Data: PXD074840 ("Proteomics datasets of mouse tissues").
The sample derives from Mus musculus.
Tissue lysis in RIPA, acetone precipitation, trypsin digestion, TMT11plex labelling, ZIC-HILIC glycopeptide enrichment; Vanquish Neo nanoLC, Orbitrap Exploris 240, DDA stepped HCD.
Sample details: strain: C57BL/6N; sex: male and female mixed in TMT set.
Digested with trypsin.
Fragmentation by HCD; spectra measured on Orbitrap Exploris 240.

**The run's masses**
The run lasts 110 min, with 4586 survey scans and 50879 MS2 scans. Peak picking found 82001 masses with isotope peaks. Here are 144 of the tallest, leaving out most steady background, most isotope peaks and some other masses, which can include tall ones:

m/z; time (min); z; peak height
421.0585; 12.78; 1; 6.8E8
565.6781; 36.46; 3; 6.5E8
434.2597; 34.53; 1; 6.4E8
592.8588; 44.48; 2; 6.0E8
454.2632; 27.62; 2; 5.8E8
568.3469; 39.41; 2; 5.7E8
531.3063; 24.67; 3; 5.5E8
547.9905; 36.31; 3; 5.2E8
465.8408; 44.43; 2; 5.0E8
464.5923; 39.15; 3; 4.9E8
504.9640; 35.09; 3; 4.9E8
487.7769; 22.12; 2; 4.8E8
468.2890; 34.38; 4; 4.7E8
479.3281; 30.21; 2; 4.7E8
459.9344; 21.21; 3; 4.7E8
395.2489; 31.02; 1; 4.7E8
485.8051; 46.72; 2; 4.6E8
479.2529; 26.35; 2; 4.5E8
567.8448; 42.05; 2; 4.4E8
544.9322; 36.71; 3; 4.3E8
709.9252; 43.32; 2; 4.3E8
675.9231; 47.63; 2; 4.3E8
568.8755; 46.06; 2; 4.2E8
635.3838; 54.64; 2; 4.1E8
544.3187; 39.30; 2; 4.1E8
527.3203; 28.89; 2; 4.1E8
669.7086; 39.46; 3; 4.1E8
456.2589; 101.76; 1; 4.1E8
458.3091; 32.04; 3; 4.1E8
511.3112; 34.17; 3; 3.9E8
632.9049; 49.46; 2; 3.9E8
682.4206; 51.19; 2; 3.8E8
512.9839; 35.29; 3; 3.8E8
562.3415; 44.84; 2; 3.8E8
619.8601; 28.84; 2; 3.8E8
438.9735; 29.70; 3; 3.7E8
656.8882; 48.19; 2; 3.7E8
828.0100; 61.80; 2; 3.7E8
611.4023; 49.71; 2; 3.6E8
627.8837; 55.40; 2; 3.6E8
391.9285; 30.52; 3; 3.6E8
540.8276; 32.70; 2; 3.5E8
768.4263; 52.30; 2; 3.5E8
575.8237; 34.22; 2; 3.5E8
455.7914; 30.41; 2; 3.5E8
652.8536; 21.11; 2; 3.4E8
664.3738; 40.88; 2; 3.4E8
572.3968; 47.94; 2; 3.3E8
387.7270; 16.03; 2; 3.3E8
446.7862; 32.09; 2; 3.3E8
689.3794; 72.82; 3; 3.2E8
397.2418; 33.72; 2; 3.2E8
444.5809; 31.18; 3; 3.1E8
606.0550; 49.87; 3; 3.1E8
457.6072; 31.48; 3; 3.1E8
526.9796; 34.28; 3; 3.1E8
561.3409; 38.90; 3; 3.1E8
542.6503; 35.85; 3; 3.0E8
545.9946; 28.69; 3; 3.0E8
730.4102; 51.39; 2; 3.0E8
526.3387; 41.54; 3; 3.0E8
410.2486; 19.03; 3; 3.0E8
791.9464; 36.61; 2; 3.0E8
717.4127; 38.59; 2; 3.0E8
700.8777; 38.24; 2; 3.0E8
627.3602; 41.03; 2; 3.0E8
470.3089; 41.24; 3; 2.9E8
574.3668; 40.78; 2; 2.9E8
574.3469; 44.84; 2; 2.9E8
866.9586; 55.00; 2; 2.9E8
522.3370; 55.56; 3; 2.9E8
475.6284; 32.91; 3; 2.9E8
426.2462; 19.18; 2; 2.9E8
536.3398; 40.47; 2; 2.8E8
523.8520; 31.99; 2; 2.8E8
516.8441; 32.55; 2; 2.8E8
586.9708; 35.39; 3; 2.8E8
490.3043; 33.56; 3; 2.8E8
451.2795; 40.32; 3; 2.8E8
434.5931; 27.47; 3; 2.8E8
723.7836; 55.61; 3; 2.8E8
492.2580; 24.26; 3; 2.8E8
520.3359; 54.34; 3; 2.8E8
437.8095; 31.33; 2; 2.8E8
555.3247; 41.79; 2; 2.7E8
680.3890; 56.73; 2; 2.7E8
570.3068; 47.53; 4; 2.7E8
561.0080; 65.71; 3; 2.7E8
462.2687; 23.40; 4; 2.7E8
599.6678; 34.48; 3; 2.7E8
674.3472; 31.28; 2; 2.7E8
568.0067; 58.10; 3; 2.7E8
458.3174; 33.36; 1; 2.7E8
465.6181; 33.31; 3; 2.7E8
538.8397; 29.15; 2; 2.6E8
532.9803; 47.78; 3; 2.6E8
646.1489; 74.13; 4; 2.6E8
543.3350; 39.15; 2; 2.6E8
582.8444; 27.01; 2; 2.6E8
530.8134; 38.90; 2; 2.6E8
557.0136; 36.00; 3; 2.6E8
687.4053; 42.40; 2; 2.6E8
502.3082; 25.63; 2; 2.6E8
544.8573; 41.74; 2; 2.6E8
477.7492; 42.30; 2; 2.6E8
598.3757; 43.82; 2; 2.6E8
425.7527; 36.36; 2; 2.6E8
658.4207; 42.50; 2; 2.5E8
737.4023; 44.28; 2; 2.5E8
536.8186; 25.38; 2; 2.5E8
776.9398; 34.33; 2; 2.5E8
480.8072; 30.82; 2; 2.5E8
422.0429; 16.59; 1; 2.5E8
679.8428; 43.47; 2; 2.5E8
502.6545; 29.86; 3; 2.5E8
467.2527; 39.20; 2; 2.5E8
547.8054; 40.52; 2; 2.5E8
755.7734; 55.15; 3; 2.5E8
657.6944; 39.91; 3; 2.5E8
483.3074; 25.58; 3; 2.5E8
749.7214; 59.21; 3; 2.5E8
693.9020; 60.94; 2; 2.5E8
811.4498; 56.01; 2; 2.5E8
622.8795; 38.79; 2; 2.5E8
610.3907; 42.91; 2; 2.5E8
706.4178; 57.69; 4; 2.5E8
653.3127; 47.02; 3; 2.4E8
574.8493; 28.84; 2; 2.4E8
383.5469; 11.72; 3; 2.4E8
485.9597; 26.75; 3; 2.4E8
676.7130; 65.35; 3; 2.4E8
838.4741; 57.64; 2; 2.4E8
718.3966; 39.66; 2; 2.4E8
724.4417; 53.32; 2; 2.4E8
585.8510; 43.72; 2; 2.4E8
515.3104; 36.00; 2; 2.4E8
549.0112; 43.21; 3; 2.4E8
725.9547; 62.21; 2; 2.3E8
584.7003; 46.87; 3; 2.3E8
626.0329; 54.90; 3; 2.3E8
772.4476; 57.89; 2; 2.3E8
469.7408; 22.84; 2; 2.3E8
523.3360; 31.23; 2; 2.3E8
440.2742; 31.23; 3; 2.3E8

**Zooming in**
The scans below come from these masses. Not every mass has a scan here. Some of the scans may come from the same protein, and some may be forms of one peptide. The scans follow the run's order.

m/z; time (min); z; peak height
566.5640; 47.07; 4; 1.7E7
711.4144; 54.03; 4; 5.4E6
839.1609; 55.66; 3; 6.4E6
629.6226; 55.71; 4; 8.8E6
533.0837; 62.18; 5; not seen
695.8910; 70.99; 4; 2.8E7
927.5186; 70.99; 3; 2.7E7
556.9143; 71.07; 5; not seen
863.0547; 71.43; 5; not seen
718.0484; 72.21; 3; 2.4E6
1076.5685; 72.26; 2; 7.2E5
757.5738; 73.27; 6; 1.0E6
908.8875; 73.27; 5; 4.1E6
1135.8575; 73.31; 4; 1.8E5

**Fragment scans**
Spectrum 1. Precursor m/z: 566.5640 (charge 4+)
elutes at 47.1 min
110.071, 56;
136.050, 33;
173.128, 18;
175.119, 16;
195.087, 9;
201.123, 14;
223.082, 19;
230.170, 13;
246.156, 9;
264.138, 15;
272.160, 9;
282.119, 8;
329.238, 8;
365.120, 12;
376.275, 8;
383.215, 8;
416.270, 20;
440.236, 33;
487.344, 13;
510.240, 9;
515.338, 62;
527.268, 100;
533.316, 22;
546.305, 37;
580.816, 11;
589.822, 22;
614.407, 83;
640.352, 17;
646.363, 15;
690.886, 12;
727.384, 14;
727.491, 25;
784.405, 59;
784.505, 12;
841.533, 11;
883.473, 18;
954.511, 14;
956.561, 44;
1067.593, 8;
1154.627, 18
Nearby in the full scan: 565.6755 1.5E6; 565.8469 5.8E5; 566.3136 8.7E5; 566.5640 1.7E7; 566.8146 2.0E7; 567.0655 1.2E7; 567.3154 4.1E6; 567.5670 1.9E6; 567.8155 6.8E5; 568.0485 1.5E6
ID: [TMT6plex]-VSVVLGGDH[Oxidation]SLAVGSISGHAR [90%]
From: Arginase-1 (Arg1, Q61176)
Fragment matches:
mz,ion
110.07,imm(H)
173.13,SL-CO internal
175.12,y1+
195.09,GH internal
201.12,SL internal
230.17,intact tag
246.16,y2+
264.14,y5++
272.16,SLA internal
282.12,SGH internal
329.24,b1+
383.22,y3+
416.27,b2+
440.24,y4+
487.34,a3+
510.24,y5-NH3+
515.34,b3+
527.27,y5+
546.31,b9-H2O++
589.82,b10-H2O++
614.41,b4+
640.35,y6+
646.36,b11-H2O++
690.89,b12++
727.38,y7+
727.49,b5+
784.41,y8+
784.51,b6+
841.53,b7+
883.47,y9+
954.51,y10+
956.56,b8+
1067.59,y11+
1154.63,y12+

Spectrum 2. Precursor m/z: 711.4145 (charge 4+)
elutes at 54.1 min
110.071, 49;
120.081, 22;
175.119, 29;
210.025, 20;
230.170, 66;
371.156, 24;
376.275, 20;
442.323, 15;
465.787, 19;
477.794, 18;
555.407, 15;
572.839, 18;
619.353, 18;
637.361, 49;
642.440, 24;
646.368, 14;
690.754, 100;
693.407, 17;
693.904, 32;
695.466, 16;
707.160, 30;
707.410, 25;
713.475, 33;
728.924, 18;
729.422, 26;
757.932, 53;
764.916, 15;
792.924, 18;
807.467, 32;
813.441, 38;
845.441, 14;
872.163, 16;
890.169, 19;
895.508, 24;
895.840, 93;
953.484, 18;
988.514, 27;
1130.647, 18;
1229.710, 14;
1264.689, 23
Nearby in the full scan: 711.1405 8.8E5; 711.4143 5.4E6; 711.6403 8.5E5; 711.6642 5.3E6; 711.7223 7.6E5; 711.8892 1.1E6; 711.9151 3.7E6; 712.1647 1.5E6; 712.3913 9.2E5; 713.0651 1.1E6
ID: [TMT6plex]-SVGK[TMT6plex]ANEELAGVVAEVQK[TMT6plex]NGR [90%]
From: Arginase-1 (Arg1, Q61176)
Fragment matches:
mz,ion
175.12,y1+
230.17,intact tag
465.79,y6++
572.84,b7++
637.36,b8++
693.41,y11++
693.90,b9++
707.16,prec-NH3++++
707.41,prec-NH3++++ M+1
728.92,y12++
729.42,b10++
757.93,b11++
807.47,b12++
1130.65,y8+
1229.71,y9+

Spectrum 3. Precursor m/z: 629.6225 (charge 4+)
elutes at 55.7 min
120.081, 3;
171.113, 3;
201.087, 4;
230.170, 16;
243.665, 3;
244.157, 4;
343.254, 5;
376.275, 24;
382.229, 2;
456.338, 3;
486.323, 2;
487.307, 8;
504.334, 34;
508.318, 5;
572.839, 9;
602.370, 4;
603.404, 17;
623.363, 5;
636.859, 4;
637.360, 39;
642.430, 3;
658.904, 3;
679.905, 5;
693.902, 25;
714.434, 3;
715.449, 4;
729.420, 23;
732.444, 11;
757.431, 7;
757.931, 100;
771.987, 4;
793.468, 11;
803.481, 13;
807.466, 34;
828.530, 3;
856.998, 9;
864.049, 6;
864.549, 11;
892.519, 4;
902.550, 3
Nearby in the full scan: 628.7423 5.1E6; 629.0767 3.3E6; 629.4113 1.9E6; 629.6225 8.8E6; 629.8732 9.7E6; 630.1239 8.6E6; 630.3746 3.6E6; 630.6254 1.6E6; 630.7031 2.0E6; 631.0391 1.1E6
Relative to scan 2, the neutral mass is about 327.17 Da lighter. Shared peaks include that scan's b7++, b8++, b9++, b10++, b11++ and b12++. Shifted by that mass: that scan's y8+ to 803.48 (y5+ here), y9+ to 902.55 (y6+ here).
ID: [TMT6plex]-SVGK[TMT6plex]ANEELAGVVAEVQK[TMT6plex] [99%]
From: Arginase-1 (Arg1, Q61176)
Fragment matches:
mz,ion
171.11,VA internal
201.09,AE internal
230.17,intact tag
244.16,y2-NH3++
376.28,y1+
486.32,y2-H2O+
487.31,y2-NH3+
504.33,y2+
508.32,b6++
572.84,b7++
603.40,y3+
637.36,b8++
693.90,b9++
714.43,y4-H2O+
729.42,b10++
732.44,y4+
757.93,b11++
803.48,y5+
807.47,b12++
857.00,b13++
892.52,b14++
902.55,y6+

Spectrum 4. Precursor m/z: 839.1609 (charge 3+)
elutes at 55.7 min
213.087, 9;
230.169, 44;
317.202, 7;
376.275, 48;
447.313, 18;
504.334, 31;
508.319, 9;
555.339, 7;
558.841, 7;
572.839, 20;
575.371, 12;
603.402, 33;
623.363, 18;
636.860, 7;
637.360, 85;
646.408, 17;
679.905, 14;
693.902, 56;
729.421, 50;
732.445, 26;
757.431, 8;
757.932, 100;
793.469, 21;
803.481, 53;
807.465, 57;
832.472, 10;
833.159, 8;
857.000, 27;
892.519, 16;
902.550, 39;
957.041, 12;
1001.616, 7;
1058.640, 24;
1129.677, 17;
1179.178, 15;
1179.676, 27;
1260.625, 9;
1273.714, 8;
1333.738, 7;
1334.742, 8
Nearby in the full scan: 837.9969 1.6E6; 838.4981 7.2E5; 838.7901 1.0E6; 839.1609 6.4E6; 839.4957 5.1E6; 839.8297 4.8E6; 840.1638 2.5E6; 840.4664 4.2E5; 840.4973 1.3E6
The same neutral mass as scan 3, at another charge and at about the same time. Recurring here: that scan's b13++, b14++, y1+, y2+, y3+, y4+, y5+ and y6+.
ID: [TMT6plex]-SVGK[TMT6plex]ANEELAGVVAEVQK[TMT6plex] [99%]
From: Arginase-1 (Arg1, Q61176)
Fragment matches:
mz,ion
230.17,intact tag
317.20,b1+
376.28,y1+
504.33,y2+
508.32,b6++
572.84,b7++
603.40,y3+
637.36,b8++
693.90,b9++
729.42,b10++
732.45,y4+
757.93,b11++
803.48,y5+
807.47,b12++
833.16,prec-H2O+++
857.00,b13++
892.52,b14++
902.55,y6+
957.04,b15++
1001.62,y7+
1058.64,y8+
1129.68,y9+
1273.71,b8+

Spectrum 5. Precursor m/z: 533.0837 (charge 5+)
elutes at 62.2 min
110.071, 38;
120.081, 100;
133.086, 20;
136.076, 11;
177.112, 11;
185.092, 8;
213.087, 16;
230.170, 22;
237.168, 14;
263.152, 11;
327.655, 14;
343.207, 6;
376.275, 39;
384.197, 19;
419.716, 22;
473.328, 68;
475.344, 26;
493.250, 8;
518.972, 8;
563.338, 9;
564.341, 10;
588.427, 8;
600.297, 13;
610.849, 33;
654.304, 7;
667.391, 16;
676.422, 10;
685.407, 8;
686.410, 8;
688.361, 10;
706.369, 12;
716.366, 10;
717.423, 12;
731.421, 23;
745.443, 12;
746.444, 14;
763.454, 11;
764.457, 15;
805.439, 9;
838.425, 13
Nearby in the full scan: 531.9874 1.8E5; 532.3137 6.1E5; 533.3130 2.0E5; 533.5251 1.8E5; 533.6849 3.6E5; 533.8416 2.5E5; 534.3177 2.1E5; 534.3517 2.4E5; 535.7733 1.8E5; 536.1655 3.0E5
ID: [TMT6plex]-DHGDLAFVDVPNDSSFQIVK[TMT6plex] [90%]
From: Arginase-1 (Arg1, Q61176)
Fragment matches:
mz,ion
110.07,imm(H)
120.08,imm(F)
230.17,intact tag
327.66,b4++
376.28,y1+
384.20,b5++
419.72,b6++
475.34,y2+
493.25,b7++
588.43,y3+
600.30,b9++
654.30,b4+
838.43,b6+

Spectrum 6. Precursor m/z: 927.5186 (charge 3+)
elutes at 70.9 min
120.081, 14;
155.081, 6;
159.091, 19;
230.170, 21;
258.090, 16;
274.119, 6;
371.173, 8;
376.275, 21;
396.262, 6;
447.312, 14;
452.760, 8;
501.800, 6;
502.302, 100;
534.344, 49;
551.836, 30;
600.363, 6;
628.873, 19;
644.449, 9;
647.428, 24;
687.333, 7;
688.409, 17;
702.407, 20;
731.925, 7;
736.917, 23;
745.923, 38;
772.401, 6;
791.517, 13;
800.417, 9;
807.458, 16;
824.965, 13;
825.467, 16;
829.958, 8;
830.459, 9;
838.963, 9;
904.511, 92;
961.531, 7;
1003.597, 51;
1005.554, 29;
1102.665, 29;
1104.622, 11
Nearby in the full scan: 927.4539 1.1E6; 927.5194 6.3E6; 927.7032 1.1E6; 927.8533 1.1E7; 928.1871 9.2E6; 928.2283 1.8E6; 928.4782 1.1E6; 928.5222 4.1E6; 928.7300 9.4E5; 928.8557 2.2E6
ID: [TMT6plex]-GK[TMT6plex]FPDVPGFSWVTPC[Carbamidomethyl]ISAK[TMT6plex] [99%]
From: Arginase-1 (Arg1, Q61176)
Fragment matches:
mz,ion
120.08,imm(F)
155.08,PG internal
159.09,imm(W)
230.17,intact tag
258.09,PC[Carbamidomethyl] internal
274.12,SW internal
371.17,PC[Carbamidomethyl]I internal
376.28,y1+
396.26,b3++
447.31,y2+
452.76,y6++
502.30,b5++
534.34,y3+
551.84,b6++
600.36,b7++
628.87,b8++
644.45,b2+
647.43,y4+
702.41,b9++
736.92,b10-H2O++
745.92,b10++
791.52,b3+
807.46,y5+
829.96,b11-H2O++
830.46,b11-H2O++ M+1
838.96,b11++
904.51,y6+
1003.60,b5+
1005.55,y7+
1102.67,b6+
1104.62,y8+

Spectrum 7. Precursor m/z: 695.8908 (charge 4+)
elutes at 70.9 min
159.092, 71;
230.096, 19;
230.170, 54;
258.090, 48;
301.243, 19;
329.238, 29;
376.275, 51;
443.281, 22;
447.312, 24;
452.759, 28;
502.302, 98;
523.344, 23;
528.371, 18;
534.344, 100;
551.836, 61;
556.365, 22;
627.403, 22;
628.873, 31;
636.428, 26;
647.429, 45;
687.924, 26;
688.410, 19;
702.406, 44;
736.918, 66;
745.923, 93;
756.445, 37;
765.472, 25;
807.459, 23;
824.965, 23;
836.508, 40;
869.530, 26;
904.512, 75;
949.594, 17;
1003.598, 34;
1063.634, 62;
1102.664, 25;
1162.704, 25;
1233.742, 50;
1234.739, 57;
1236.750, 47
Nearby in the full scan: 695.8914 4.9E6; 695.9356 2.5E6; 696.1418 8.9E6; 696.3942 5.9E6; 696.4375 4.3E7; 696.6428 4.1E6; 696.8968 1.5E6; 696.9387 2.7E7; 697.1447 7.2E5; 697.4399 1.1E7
The same neutral mass as scan 6, in a different charge state and at about the same time. The peaks in common include that scan's b10++, y1+, y2+, y3+, y4+, y5+, y6+ and y6++.
ID: [TMT6plex]-GK[TMT6plex]FPDVPGFSWVTPC[Carbamidomethyl]ISAK[TMT6plex] [99%]
From: Arginase-1 (Arg1, Q61176)
Fragment matches:
mz,ion
159.09,imm(W)
230.10,PC[Carbamidomethyl]-CO internal
230.17,intact tag
258.09,PC[Carbamidomethyl] internal
376.28,y1+
447.31,y2+
452.76,y6++
502.30,b5++
534.34,y3+
551.84,b6++
628.87,b8++
647.43,y4+
702.41,b9++
736.92,b10-H2O++
745.92,b10++
807.46,y5+
904.51,y6+
1003.60,b5+
1102.66,b6+
Further peaks fit a co-eluting peptide: [TMT6plex]-VNLAELFK[TMT6plex] [z=2] - b2+ 443.28, y2+ 523.34, b3+ 556.37, b4+ 627.40, y3+ 636.43, b5+ 756.45, y4+ 765.47, y5+ 836.51, b6+ 869.53, y6+ 949.59, y7+ 1063.63

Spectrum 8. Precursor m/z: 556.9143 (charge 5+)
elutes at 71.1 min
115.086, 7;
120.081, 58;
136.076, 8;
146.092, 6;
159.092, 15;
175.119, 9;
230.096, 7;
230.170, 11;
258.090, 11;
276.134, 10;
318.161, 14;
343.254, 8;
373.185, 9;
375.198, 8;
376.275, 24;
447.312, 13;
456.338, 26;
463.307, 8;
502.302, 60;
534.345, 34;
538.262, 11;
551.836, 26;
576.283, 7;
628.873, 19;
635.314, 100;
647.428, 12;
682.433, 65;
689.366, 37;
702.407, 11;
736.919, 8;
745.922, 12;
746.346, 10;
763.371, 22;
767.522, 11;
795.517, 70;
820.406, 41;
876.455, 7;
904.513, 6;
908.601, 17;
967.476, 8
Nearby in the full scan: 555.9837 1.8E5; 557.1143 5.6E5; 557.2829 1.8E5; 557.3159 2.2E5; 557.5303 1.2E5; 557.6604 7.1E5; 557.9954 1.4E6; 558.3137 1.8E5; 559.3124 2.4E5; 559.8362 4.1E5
Same neutral mass as scan 7, in a different charge state and at about the same time. Shared peaks include scan 7's b8++, b9++, b10++, y1+, y2+, y3+, y4+ and y6+.
ID: [TMT6plex]-GK[TMT6plex]FPDVPGFSWVTPC[Carbamidomethyl]ISAK[TMT6plex] [99%]
From: Arginase-1 (Arg1, Q61176)
Fragment matches:
mz,ion
120.08,imm(F)
159.09,imm(W)
230.17,intact tag
373.19,SWV internal
376.28,y1+
447.31,y2+
502.30,b5++
534.35,y3+
551.84,b6++
628.87,b8++
647.43,y4+
689.37,y10++
702.41,b9++
736.92,b10-H2O++
745.92,b10++
904.51,y6+

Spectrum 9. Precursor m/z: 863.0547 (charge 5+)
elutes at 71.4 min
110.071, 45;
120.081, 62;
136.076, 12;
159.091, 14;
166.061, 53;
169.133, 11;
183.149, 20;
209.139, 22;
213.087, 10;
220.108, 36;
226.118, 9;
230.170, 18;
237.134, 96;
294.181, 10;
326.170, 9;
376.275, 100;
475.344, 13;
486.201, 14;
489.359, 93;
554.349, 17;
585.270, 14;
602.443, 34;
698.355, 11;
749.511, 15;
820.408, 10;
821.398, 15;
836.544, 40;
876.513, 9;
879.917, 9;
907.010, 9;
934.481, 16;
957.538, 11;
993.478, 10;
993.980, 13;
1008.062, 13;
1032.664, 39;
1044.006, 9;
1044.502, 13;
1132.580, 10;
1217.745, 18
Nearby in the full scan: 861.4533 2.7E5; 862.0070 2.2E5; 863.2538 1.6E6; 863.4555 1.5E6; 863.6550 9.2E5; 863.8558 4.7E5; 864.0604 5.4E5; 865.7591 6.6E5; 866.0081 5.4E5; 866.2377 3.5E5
ID: VHPDLC[Carbamidomethyl]VIWVDAHTDINTPLTTSSGNLHGQPVSFLLK[TMT6plex] [90%]
From: Arginase-1 (Arg1, Q61176)
Fragment matches:
mz,ion
110.07,imm(H)
120.08,imm(F)
159.09,imm(W)
209.14,a2+
213.09,PD internal
226.12,QP internal
230.17,intact tag
237.13,b2+
326.17,PDL internal
376.28,y1+
486.20,PDLC[Carbamidomethyl] internal
489.36,y2+
585.27,PDLC[Carbamidomethyl]V internal
602.44,y3+
698.36,PDLC[Carbamidomethyl]VI internal
749.51,y4+
821.40,b7+
836.54,y5+
879.92,b15++
907.01,y15++
934.48,b8+
957.54,y16++
993.48,b17++
993.98,b17++ M+1
1008.06,y17++
1032.66,y7+
1044.01,b18++
1044.50,b18++ M+1
1217.75,y9+

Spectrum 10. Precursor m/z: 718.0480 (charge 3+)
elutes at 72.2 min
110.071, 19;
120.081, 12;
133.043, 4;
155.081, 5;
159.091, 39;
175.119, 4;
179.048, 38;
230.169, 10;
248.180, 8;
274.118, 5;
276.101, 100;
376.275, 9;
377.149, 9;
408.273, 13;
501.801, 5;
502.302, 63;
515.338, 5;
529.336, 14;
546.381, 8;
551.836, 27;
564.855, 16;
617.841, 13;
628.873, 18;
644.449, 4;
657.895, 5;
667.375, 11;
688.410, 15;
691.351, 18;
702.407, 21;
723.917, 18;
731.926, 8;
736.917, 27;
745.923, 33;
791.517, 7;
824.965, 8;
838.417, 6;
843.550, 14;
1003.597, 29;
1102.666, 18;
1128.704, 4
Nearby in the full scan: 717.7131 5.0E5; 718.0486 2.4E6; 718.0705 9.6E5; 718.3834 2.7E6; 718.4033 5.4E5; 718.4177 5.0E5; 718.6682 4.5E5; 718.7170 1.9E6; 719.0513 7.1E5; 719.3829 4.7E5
Compared with scan 6, this peptide measures about 628.41 Da lighter. Shared peaks include that scan's b3+, b5+, b5++, b6+, b6++, b8++, b9++ and b10++. Shifted by that mass: that scan's y5+ to 179.05 (y1+ here), y6+ to 276.10 (y2+ here), y7+ to 377.15 (y3+ here).
ID: [TMT6plex]-GK[TMT6plex]FPDVPGFSWVTPC[Carbamidomethyl] [99%]
From: Arginase-1 (Arg1, Q61176)
Fragment matches:
mz,ion
120.08,imm(F)
133.04,imm(C(cam))
155.08,PG internal
159.09,imm(W)
179.05,y1+
230.17,intact tag
274.12,SW internal
276.10,y2+
377.15,y3+
502.30,b5++
551.84,b6++
628.87,b8++
644.45,b2+
702.41,b9++
736.92,b10-H2O++
745.92,b10++
791.52,b3+
1003.60,b5+
1102.67,b6+

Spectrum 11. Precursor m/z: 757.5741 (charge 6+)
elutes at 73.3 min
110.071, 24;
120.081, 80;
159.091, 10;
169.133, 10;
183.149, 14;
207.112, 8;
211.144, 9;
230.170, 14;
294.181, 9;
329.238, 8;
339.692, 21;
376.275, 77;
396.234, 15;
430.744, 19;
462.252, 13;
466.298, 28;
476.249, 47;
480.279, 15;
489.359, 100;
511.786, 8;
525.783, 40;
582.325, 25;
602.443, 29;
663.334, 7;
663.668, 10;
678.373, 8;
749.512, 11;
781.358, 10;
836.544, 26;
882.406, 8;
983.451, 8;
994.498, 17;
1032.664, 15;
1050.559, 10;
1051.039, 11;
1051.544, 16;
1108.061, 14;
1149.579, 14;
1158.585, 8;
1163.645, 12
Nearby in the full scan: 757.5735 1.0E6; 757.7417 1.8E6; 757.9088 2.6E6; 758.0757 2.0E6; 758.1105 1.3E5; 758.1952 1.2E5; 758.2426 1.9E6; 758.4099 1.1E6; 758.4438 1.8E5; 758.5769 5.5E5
Against scan 9, the neutral mass is about 229.16 Da heavier. Shared peaks include that scan's y1+, y2+, y3+, y4+, y5+ and y7+. Shifted by that mass, divided by the ion's charge: that scan's b2+ to 466.30, b7+ to 1050.56, b8+ to 1163.65, b15++ to 994.50, b17++ to 1108.06.
ID: [TMT6plex]-VHPDLC[Carbamidomethyl]VIWVDAHTDINTPLTTSSGNLHGQPVSFLLK[TMT6plex] [90%]
From: Arginase-1 (Arg1, Q61176)
Fragment matches:
mz,ion
110.07,imm(H)
120.08,imm(F)
159.09,imm(W)
183.15,PL-CO internal
211.14,PL internal
230.17,intact tag
329.24,b1+
339.69,b4++
376.28,y1+
396.23,b5++
466.30,b2+
476.25,b6++
489.36,y2+
525.78,b7++
582.33,b8++
602.44,y3+
663.33,b15+++
663.67,b15+++ M+1
678.37,b4+
749.51,y4+
836.54,y5+
994.50,b15++
1032.66,y7+
1050.56,b7+
1051.04,b16++
1051.54,b16++ M+1
1108.06,b17++
1149.58,b18-H2O++
1158.59,b18++
1163.65,b8+

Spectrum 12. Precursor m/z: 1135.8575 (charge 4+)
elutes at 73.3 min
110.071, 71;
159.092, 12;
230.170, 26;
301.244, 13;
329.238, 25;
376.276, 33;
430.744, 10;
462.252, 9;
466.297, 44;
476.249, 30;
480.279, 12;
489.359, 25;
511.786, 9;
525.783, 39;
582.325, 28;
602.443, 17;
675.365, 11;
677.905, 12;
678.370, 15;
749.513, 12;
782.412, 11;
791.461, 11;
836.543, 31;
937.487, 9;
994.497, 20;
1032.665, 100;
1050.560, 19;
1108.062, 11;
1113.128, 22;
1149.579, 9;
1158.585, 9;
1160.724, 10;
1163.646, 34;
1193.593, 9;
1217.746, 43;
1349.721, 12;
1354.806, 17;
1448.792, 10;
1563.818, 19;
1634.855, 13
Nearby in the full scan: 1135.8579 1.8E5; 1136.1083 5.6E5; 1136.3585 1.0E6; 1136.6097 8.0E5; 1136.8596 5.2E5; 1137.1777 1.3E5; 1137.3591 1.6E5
Same neutral mass as scan 11, at another charge and at about the same time. Recurring here: that scan's b17++, b18++, y1+, y2+, y3+, y4+, y5+ and y7+.
ID: [TMT6plex]-VHPDLC[Carbamidomethyl]VIWVDAHTDINTPLTTSSGNLHGQPVSFLLK[TMT6plex] [99%]
From: Arginase-1 (Arg1, Q61176)
Fragment matches:
mz,ion
110.07,imm(H)
159.09,imm(W)
230.17,intact tag
301.24,a1+
329.24,b1+
376.28,y1+
466.30,b2+
476.25,b6++
489.36,y2+
525.78,b7++
582.33,b8++
602.44,y3+
675.37,b9++
677.91,y10++
678.37,b4+
749.51,y4+
782.41,b11++
791.46,b5+
836.54,y5+
994.50,b15++
1032.67,y7+
1050.56,b7+
1108.06,b17++
1113.13,y19++
1149.58,b18-H2O++
1158.59,b18++
1160.72,y8+
1163.65,b8+
1217.75,y9+
1349.72,b9+
1354.81,y10+
1448.79,b10+
1563.82,b11+
1634.86,b12+

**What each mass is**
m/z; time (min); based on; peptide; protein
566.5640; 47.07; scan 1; [TMT6plex]-VSVVLGGDH[Oxidation]SLAVGSISGHAR; Arg1
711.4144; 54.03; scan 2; [TMT6plex]-SVGK[TMT6plex]ANEELAGVVAEVQK[TMT6plex]NGR; Arg1
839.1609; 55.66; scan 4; [TMT6plex]-SVGK[TMT6plex]ANEELAGVVAEVQK[TMT6plex]; Arg1
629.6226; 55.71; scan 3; [TMT6plex]-SVGK[TMT6plex]ANEELAGVVAEVQK[TMT6plex]; Arg1
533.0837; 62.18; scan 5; [TMT6plex]-DHGDLAFVDVPNDSSFQIVK[TMT6plex]; Arg1
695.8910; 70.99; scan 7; [TMT6plex]-GK[TMT6plex]FPDVPGFSWVTPC[Carbamidomethyl]ISAK[TMT6plex]; Arg1
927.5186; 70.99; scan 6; [TMT6plex]-GK[TMT6plex]FPDVPGFSWVTPC[Carbamidomethyl]ISAK[TMT6plex]; Arg1
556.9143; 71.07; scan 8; [TMT6plex]-GK[TMT6plex]FPDVPGFSWVTPC[Carbamidomethyl]ISAK[TMT6plex]; Arg1
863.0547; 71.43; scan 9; VHPDLC[Carbamidomethyl]VIWVDAHTDINTPLTTSSGNLHGQPVSFLLK[TMT6plex]; Arg1
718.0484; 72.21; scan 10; [TMT6plex]-GK[TMT6plex]FPDVPGFSWVTPC[Carbamidomethyl]; Arg1
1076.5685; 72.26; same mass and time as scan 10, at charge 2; [TMT6plex]-GK[TMT6plex]FPDVPGFSWVTPC[Carbamidomethyl]; Arg1
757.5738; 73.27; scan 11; [TMT6plex]-VHPDLC[Carbamidomethyl]VIWVDAHTDINTPLTTSSGNLHGQPVSFLLK[TMT6plex]; Arg1
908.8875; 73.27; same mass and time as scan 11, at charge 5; [TMT6plex]-VHPDLC[Carbamidomethyl]VIWVDAHTDINTPLTTSSGNLHGQPVSFLLK[TMT6plex]; Arg1
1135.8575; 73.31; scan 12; [TMT6plex]-VHPDLC[Carbamidomethyl]VIWVDAHTDINTPLTTSSGNLHGQPVSFLLK[TMT6plex]; Arg1

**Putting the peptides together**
- Scans 1, 2, 3, 4, 5, 6, 7, 8, 9, 10, 11 and 12: 7 peptides of Arginase-1 (Arg1, Q61176). These scans cover residues 49-68, 72-150 and 154-172 of its 323 residues.